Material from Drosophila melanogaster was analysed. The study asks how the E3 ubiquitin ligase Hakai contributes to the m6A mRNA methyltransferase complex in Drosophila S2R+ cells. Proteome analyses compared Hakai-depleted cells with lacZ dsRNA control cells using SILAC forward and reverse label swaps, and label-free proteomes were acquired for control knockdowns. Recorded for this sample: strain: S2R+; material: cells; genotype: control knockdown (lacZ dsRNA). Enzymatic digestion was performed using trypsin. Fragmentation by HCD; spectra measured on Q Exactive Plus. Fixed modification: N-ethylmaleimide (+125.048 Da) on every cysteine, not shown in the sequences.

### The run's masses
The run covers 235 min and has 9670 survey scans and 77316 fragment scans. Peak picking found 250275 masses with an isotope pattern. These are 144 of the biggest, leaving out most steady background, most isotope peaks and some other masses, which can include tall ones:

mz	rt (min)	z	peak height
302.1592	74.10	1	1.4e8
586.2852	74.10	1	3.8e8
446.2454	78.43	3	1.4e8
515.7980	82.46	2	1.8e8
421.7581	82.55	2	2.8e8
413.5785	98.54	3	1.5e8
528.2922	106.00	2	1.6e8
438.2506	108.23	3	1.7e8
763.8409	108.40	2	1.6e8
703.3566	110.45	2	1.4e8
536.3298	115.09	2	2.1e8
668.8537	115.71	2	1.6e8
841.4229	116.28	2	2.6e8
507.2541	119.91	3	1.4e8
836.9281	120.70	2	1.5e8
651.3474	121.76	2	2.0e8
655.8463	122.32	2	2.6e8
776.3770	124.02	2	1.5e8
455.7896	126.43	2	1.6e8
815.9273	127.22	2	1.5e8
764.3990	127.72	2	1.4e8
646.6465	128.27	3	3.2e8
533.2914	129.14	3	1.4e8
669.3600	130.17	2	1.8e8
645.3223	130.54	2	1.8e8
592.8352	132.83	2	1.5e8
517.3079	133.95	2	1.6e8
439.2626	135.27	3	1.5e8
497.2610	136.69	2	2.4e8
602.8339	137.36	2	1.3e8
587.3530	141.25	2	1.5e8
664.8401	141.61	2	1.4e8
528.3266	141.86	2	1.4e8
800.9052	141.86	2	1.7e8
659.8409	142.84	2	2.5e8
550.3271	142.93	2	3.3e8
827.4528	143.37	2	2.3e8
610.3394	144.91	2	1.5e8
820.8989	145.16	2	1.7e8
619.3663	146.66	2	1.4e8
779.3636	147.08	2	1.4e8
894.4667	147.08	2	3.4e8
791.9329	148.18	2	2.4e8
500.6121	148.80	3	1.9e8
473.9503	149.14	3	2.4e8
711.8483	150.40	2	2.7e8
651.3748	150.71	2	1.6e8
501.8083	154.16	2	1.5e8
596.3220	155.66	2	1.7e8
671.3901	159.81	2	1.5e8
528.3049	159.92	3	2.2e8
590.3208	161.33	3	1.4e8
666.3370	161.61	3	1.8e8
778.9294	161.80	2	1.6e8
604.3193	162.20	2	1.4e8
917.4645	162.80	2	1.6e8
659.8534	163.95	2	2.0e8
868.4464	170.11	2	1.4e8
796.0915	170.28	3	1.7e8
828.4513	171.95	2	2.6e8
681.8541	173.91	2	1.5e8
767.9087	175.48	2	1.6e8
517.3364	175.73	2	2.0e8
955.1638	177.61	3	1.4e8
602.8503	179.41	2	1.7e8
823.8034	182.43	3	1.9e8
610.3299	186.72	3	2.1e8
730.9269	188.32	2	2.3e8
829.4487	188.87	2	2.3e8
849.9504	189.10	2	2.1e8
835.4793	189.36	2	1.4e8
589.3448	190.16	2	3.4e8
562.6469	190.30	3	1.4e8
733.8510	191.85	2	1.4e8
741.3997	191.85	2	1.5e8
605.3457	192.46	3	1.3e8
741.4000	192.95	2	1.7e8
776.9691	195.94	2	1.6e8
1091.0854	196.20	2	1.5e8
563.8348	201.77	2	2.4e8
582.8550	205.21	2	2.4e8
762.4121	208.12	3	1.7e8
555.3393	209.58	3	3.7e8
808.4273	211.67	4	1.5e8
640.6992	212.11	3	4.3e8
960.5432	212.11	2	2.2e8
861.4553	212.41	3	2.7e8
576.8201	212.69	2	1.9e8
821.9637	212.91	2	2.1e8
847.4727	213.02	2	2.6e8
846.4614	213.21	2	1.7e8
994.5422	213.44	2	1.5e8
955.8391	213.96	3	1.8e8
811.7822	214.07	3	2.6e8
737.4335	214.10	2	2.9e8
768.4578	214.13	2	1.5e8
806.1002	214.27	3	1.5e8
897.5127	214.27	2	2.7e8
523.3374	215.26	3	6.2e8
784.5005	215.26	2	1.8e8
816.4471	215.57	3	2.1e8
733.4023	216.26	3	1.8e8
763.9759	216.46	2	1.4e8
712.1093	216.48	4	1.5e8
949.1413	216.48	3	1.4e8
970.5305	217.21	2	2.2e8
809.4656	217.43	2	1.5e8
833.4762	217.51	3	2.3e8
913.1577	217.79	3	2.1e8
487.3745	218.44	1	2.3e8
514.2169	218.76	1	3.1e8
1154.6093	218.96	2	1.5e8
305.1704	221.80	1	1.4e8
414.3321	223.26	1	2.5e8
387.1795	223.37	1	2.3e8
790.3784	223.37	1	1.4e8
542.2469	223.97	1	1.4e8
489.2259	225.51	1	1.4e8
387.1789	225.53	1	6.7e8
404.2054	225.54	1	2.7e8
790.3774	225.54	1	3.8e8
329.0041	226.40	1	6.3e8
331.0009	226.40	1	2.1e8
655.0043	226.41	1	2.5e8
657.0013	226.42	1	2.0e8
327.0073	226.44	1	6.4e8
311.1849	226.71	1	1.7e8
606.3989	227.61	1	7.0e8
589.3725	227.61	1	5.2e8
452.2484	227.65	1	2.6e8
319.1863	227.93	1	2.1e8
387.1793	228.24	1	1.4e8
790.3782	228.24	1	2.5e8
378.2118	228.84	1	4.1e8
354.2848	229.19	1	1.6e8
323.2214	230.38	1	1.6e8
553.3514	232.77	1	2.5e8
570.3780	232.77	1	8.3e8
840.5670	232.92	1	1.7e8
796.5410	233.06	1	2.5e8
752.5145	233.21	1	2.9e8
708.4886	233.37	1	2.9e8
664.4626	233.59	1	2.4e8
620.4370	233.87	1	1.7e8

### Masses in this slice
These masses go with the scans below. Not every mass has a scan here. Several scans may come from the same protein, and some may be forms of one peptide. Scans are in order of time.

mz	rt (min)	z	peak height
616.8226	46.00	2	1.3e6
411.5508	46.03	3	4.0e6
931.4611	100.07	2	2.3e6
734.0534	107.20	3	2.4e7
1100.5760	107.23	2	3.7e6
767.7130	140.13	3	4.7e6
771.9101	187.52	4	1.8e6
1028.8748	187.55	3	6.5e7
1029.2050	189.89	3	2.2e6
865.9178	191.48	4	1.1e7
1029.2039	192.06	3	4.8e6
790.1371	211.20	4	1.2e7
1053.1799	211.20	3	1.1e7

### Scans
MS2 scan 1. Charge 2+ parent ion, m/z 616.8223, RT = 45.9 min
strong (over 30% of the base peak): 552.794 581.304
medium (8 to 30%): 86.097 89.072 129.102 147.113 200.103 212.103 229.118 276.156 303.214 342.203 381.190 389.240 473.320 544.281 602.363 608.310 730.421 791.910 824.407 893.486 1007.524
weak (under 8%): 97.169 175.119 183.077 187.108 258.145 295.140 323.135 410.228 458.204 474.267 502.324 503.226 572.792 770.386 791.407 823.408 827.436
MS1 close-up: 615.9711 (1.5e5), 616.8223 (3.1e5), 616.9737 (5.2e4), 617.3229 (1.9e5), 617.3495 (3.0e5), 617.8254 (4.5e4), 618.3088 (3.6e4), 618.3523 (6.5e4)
Ranking:
#1 AGPNYQEGLRK - 0.99
From: ATP-citrate synthase (Acly, Q7KN85)
Fragment ions:
86.10 → imm L/I
129.10 → y1-H2O
147.11 → y1
212.10 → int. PN
303.21 → y2
323.14 → b4-NH3
473.32 → y4
503.23 → b5
544.28 → y9-NH3++
552.79 → y9++
572.79 → y10-NH3++
581.30 → y10++
602.36 → y5
608.31 → prec-NH3++
730.42 → y6
893.49 → y7
1007.52 → y8

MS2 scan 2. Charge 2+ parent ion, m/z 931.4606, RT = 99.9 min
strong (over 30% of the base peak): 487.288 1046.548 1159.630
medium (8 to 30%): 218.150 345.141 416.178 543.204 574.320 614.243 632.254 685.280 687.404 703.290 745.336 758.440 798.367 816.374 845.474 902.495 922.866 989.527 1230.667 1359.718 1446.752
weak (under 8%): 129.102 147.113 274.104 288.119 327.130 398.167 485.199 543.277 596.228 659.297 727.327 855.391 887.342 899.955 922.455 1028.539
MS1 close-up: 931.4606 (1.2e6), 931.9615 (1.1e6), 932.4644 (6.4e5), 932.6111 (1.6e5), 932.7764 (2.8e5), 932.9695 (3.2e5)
Ranking:
#1 AASDASEALGSGSALSPTAAK - 0.99
From: ATP-citrate synthase (Acly, Q7KN85)
Fragment ions:
129.10 → y1-H2O
147.11 → y1
218.15 → y2
274.10 → int. ASD
288.12 → int. ASE
327.13 → b4-H2O
345.14 → b4
398.17 → b5-H2O
416.18 → b5
485.20 → b6-H2O
487.29 → y5
574.32 → y6
614.24 → b7-H2O
632.25 → b7
685.28 → b8-H2O
687.40 → y7
703.29 → b8
758.44 → y8
798.37 → b9-H2O
816.37 → b9
845.47 → y9
855.39 → b10-H2O
902.50 → y10
922.46 → prec-H2O++
989.53 → y11
1028.54 → y12-H2O
1046.55 → y12
1159.63 → y13
1230.67 → y14
1359.72 → y15
1446.75 → y16

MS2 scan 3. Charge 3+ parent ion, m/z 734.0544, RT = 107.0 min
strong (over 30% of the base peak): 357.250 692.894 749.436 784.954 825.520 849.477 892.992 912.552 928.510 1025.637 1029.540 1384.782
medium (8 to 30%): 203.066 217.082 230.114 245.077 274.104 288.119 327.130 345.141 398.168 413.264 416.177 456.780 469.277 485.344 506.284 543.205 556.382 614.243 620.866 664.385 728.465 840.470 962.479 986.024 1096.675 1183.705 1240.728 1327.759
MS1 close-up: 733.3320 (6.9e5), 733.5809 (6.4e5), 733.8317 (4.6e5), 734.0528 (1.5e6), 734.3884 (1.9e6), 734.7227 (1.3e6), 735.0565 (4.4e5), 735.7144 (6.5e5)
Against scan 2, this peptide measures about 338.23 Da heavier. Recurring here: scan 2's b4 and b5. Moved by the same mass: scan 2's y1 to 485.34 (y4 here), y2 to 556.38 (y5 here), y5 to 825.52 (y8 here), y6 to 912.55 (y9 here), y7 to 1025.64 (y10 here).
Ranking:
#1 AASDASEALGSGSALSPTAAKPIK - 0.99
From: ATP-citrate synthase (Acly, Q7KN85)
Fragment ions:
203.07 → int. SD
217.08 → int. SE
230.11 → b3
274.10 → int. ASD
288.12 → int. ASE
327.13 → b4-H2O
345.14 → b4
357.25 → y3
398.17 → b5-H2O
413.26 → y8++
416.18 → b5
456.78 → y9++
469.28 → int. PTAAK
485.34 → y4
556.38 → y5
614.24 → b7-H2O
620.87 → y13++
664.39 → y14++
692.89 → y15++
728.47 → y7
749.44 → y16++
784.95 → y17++
825.52 → y8
840.47 → y18-H2O++
849.48 → y18++
892.99 → y19++
912.55 → y9
928.51 → y20++
986.02 → y21++
1025.64 → y10
1029.54 → y22++
1096.68 → y11
1183.71 → y12
1240.73 → y13
1327.76 → y14
1384.78 → y15

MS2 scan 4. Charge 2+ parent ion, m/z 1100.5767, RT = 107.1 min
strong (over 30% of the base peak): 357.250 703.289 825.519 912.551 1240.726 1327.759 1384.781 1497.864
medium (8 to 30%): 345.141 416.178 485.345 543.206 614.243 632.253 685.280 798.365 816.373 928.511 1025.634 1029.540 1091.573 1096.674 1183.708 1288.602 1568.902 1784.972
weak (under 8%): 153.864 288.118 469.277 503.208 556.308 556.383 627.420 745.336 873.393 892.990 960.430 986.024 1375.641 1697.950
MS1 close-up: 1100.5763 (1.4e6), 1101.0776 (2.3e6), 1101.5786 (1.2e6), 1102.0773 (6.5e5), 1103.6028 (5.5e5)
The same neutral mass as scan 3, in a different charge state and at about the same time. The peaks in common include scan 3's y12, y13, y14, y15, y19++, y20++, y21++ and y22++.
Ranking:
#1 AASDASEALGSGSALSPTAAKPIK - 0.99
From: ATP-citrate synthase (Acly, Q7KN85)
Fragment ions:
288.12 → int. ASE
345.14 → b4
357.25 → y3
416.18 → b5
469.28 → int. PTAAK
485.35 → y4
503.21 → b6
556.38 → y5
614.24 → b7-H2O
627.42 → y6
632.25 → b7
685.28 → b8-H2O
703.29 → b8
798.37 → b9-H2O
816.37 → b9
825.52 → y8
873.39 → b10
892.99 → y19++
912.55 → y9
928.51 → y20++
960.43 → b11
986.02 → y21++
1025.63 → y10
1029.54 → y22++
1091.57 → prec-H2O++
1096.67 → y11
1183.71 → y12
1240.73 → y13
1288.60 → b15
1327.76 → y14
1375.64 → b16
1384.78 → y15
1497.86 → y16
1568.90 → y17
1697.95 → y18
1784.97 → y19

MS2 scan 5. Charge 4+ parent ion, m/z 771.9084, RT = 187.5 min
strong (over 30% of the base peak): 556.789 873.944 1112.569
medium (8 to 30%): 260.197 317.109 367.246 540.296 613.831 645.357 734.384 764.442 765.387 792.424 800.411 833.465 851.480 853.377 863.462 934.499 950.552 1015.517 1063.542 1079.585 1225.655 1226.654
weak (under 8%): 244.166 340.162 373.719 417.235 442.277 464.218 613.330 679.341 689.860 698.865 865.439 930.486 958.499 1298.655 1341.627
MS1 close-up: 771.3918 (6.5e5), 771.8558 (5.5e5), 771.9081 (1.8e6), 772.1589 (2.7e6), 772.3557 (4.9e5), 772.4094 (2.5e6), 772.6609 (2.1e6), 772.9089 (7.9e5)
Ranking:
#1 RPIPQTASVEFSTANFLLPGGQQAQADLK - 0.99
From: ATP-citrate synthase (Acly, Q7KN85)
Fragment ions:
260.20 → y2
340.16 → int. PGGQ
367.25 → b3
373.72 → b7-H2O++
417.24 → b8-H2O++
540.30 → b10++
556.79 → y11++
613.33 → y12++
613.83 → b11++
645.36 → y6
698.87 → b13-H2O++
734.38 → b14-H2O++
764.44 → b7
800.41 → b15++
833.47 → b8-H2O
851.48 → b8
865.44 → b16-NH3++
873.94 → b16++
930.49 → b17++
958.50 → y9
1015.52 → y10
1079.59 → b10
1112.57 → y11
1225.66 → y12
1226.65 → b11

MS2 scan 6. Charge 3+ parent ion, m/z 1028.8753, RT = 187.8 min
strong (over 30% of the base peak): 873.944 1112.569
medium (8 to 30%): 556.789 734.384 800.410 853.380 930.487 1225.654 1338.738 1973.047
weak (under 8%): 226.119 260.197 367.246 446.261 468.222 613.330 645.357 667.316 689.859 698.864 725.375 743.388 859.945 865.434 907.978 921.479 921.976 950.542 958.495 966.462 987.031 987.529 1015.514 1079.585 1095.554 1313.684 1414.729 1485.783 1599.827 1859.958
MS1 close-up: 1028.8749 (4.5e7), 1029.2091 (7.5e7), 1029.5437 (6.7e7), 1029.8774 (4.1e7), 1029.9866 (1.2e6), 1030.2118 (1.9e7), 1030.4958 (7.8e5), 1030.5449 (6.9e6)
Same neutral mass as scan 5, at another charge and at about the same time. Shared peaks include scan 5's y2, y6, y9, y10, y11, y11++, y12 and y12++.
Ranking:
#1 RPIPQTASVEFSTANFLLPGGQQAQADLK - 0.99
From: ATP-citrate synthase (Acly, Q7KN85)
Fragment ions:
226.12 → int. PQ
260.20 → y2
367.25 → b3
446.26 → y4
468.22 → int. PGGQQ
556.79 → y11++
613.33 → y12++
645.36 → y6
698.86 → b13-H2O++
734.38 → b14-H2O++
743.39 → b14++
800.41 → b15++
865.43 → b16-NH3++
873.94 → b16++
921.48 → b17-H2O++
921.98 → b17-NH3++
930.49 → b17++
950.54 → b9
958.50 → y9
987.03 → b18++
987.53 → b18++ 13C
1015.51 → y10
1079.59 → b10
1112.57 → y11
1225.65 → y12
1313.68 → b12
1338.74 → y13
1414.73 → b13
1485.78 → b14
1859.96 → b17
1973.05 → b18

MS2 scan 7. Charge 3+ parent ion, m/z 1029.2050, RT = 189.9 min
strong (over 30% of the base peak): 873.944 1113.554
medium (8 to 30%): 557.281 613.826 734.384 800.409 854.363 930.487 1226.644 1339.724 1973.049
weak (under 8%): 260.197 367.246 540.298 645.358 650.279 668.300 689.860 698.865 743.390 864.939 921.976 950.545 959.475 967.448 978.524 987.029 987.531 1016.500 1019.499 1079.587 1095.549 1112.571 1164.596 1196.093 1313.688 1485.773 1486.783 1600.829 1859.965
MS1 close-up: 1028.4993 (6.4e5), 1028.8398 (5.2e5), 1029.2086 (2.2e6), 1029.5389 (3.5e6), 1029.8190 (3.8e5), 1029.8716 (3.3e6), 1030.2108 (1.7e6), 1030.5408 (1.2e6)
Ranking:
#1 RPIPQTASVEFSTANFLLPGGQQ[Deamidated]AQADLK - 0.45
#2 RPIPQTASVEFSTANFLLPGGQ[Deamidated]QAQADLK - 0.45
These differ only in where the modification sits.
From: ATP-citrate synthase (Acly, Q7KN85)
Fragment ions (best match):
260.20 → y2
367.25 → b3
540.30 → b10++
557.28 → y11++
613.83 → b11++
645.36 → y6
698.87 → b13-H2O++
734.38 → b14-H2O++
743.39 → b14++
800.41 → b15++
864.94 → b16-H2O++
873.94 → b16++
921.98 → b17-NH3++
930.49 → b17++
950.55 → b9
959.48 → y9
978.52 → b18-NH3++
987.03 → b18++
987.53 → b18++ 13C
1016.50 → y10
1079.59 → b10
1095.55 → y11-H2O
1113.55 → y11
1226.64 → b11
1313.69 → b12
1339.72 → y13
1485.77 → b14
1486.78 → y14
1600.83 → y15
1859.97 → b17
1973.05 → b18

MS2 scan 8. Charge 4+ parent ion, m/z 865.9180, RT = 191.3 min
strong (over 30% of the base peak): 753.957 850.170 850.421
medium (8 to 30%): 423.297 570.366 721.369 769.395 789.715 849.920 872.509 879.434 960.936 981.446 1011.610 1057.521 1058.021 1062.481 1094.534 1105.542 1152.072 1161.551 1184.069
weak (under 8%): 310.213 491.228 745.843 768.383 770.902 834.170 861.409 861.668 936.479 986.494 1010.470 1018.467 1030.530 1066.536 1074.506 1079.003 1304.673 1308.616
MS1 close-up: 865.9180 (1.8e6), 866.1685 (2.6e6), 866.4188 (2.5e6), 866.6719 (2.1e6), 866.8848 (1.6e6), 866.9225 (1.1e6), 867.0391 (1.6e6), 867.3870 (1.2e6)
Ranking:
#1 M[Oxidation]RDFGSTLGIPLHVFGPETHM[Dioxidation]TAICGMALGK - 0.25
#2 M[Oxidation]RDFGSTLGIPLHVFGPETHMTAICGM[Dioxidation]ALGK - 0.15
These differ only in where the modification sits.
From: ATP-citrate synthase (Acly, Q7KN85), if the peptide is right
Fragment ions (best match):
491.23 → b9++
721.37 → b13++
745.84 → y13++
770.90 → b14++
789.72 → y21+++
849.92 → prec-CH4SO++++
850.17 → prec-CH4SO++++ 13C
850.42 → prec-CH4SO++++ 13C2
861.41 → prec-H2O++++
861.67 → prec-NH3++++
960.94 → y17++
981.45 → b9
1010.47 → y18++
1030.53 → b10-CH4SO
1066.54 → a10
1079.00 → y19++
1094.53 → b10
1184.07 → y21++
1304.67 → b12

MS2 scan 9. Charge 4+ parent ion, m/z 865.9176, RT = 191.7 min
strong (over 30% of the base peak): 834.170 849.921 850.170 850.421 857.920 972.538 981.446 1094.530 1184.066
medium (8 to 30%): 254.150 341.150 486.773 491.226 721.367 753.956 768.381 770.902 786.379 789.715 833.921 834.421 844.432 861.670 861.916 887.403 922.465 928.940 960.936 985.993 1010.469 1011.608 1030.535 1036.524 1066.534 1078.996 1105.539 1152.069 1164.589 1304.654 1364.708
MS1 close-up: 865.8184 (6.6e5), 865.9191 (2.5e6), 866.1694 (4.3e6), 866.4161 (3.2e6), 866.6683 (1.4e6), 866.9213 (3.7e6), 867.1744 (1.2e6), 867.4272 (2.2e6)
Ranking:
#1 M[Oxidation]RDFGSTLGIPLHVFGPETHM[Dioxidation]TAICGMALGK - 0.20
#2 M[Oxidation]RDFGSTLGIPLHVFGPETHMTAICGM[Dioxidation]ALGK - 0.15
These differ only in where the modification sits.
From: ATP-citrate synthase (Acly, Q7KN85), if the peptide is right
Fragment ions (best match):
491.23 → b9++
721.37 → b13++
770.90 → b14++
789.72 → y21+++
844.43 → b15++
849.92 → prec-CH4SO++++
850.17 → prec-CH4SO++++ 13C
850.42 → prec-CH4SO++++ 13C2
861.67 → prec-NH3++++
861.92 → prec-NH3++++ 13C
887.40 → y16++
960.94 → y17++
981.45 → b9
985.99 → b18++
1010.47 → y18++
1030.54 → b10-CH4SO
1036.52 → b19++
1066.53 → a10
1079.00 → y19++
1094.53 → b10
1184.07 → y21++
1304.65 → b12

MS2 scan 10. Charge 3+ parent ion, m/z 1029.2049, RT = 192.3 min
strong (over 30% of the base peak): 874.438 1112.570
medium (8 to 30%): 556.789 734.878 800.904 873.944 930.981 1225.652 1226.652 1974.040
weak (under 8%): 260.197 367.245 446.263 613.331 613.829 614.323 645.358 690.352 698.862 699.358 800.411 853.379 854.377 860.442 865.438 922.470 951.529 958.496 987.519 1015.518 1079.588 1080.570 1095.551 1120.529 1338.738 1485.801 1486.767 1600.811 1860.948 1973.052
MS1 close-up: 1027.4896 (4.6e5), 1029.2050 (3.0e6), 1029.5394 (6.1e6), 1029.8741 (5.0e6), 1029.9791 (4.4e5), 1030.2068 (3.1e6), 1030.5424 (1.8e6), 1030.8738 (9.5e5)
Against scan 5, the neutral mass is about 0.99 Da heavier. Recurring here: scan 5's y2, y6, y9, y10, y11, y11++, y12 and y12++. Shifted by that mass, divided by the ion's charge: scan 5's b10 to 1080.57, b11++ to 614.32, b15++ to 800.90, b16++ to 874.44, b17++ to 930.98.
Ranking:
#1 RPIPQ[Deamidated]TASVEFSTANFLLPGGQQAQADLK - 0.85
From: ATP-citrate synthase (Acly, Q7KN85)
Fragment ions:
260.20 → y2
367.25 → b3
446.26 → y4
556.79 → y11++
613.33 → y12++
614.32 → b11++
645.36 → y6
699.36 → b13-H2O++
734.88 → b14-H2O++
800.90 → b15++
865.44 → b16-H2O++
874.44 → b16++
922.47 → b17-NH3++
930.98 → b17++
951.53 → b9
958.50 → y9
987.52 → b18++
1015.52 → y10
1080.57 → b10
1095.55 → y11-NH3
1112.57 → y11
1225.65 → y12
1226.65 → y12 13C
1338.74 → y13
1485.80 → y14
1486.77 → b14
1600.81 → b15
1860.95 → b17
1974.04 → b18

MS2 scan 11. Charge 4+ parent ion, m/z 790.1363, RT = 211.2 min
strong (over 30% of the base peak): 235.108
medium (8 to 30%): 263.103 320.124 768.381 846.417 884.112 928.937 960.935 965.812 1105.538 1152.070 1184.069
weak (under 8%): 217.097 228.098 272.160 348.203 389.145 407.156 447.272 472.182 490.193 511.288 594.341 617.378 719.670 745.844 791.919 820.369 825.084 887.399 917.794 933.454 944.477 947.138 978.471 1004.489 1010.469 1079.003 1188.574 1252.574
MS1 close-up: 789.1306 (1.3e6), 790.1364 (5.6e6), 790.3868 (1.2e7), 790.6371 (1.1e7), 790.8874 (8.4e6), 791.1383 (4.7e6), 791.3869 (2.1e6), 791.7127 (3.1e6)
Ranking:
#1 DFGSTLGIPLHVFGPETHM[Oxidation]TAICGM[Oxidation]ALGK - 0.99
From: ATP-citrate synthase (Acly, Q7KN85)
Fragment ions:
235.11 → a2
263.10 → b2
272.16 → int. TLG
320.12 → b3
348.20 → int. PLH
389.15 → b4-H2O
407.16 → b4
447.27 → int. PLHV
490.19 → b5-H2O
594.34 → int. PLHVF
719.67 → y19+++
745.84 → y13++
820.37 → y7
846.42 → y23+++
884.11 → y24+++
887.40 → y16++
917.79 → y25+++
928.94 → y17-CH4SO++
933.45 → y8
944.48 → b18-H2O++
960.94 → y17++
965.81 → y27+++
978.47 → y18-CH4SO++
1004.49 → y9
1010.47 → y18++
1079.00 → y19++
1105.54 → y10
1152.07 → y21-CH4SO++
1184.07 → y21++
1188.57 → y11-CH4SO
1252.57 → y11

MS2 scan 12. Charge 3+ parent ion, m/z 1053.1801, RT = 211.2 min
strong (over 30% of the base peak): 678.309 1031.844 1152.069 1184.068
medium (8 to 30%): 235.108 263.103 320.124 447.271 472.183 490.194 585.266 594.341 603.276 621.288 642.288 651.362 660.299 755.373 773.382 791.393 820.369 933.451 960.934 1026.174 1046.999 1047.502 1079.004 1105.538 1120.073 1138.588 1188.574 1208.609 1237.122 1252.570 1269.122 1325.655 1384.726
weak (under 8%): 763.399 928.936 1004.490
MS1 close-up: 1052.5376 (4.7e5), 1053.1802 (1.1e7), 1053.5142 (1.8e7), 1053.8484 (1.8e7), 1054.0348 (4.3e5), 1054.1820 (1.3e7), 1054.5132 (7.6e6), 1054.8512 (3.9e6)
The same neutral mass as scan 11, in a different charge state and at about the same time. Shared peaks include that scan's y7, y8, y9, y10, y11, y17++, y19++ and y21++.
Ranking:
#1 DFGSTLGIPLHVFGPETHM[Oxidation]TAICGM[Oxidation]ALGK - 0.99
From: ATP-citrate synthase (Acly, Q7KN85)
Fragment ions:
235.11 → a2
263.10 → b2
320.12 → b3
447.27 → int. PLHV
490.19 → b5-H2O
594.34 → int. PLHVF
603.28 → b6-H2O
621.29 → b6
651.36 → int. PLHVFG
660.30 → b7-H2O
678.31 → b7
763.40 → a8
773.38 → b8-H2O
791.39 → b8
820.37 → y7
928.94 → y17-CH4SO++
933.45 → y8
960.93 → y17++
1004.49 → y9
1031.84 → prec-CH4SO+++
1047.00 → y19-CH4SO++
1047.50 → prec-NH3+++
1079.00 → y19++
1105.54 → y10
1138.59 → b11
1152.07 → y21-CH4SO++
1184.07 → y21++
1188.57 → y11-CH4SO
1237.12 → y23-CH4SO++
1252.57 → y11
1269.12 → y23++
1325.66 → y24++
1384.73 → b13

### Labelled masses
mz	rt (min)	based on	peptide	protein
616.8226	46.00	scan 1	AGPNYQEGLRK	Acly
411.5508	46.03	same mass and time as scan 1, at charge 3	AGPNYQEGLRK	Acly
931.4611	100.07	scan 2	AASDASEALGSGSALSPTAAK	Acly
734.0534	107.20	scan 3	AASDASEALGSGSALSPTAAKPIK	Acly
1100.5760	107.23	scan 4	AASDASEALGSGSALSPTAAKPIK	Acly
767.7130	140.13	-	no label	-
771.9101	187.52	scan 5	RPIPQTASVEFSTANFLLPGGQQAQADLK	Acly
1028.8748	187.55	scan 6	RPIPQTASVEFSTANFLLPGGQQAQADLK	Acly
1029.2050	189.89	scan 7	RPIPQTASVEFSTANFLLPGGQQ[Deamidated]AQADLK (site uncertain)	Acly
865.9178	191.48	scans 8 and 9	M[Oxidation]RDFGSTLGIPLHVFGPETHM[Dioxidation]TAICGMALGK (only a guess)	Acly, if the peptide is right
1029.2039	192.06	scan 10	RPIPQ[Deamidated]TASVEFSTANFLLPGGQQAQADLK	Acly
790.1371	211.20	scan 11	DFGSTLGIPLHVFGPETHM[Oxidation]TAICGM[Oxidation]ALGK	Acly
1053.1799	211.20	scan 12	DFGSTLGIPLHVFGPETHM[Oxidation]TAICGM[Oxidation]ALGK	Acly

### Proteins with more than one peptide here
- Scans 1, 2, 3, 4, 5, 6, 7, 10, 11 and 12: 5 peptides of ATP-citrate synthase (Acly, Q7KN85). These scans cover residues 382-392 and 395-476 of its 1112 residues. Scans 8 and 9 may belong here too.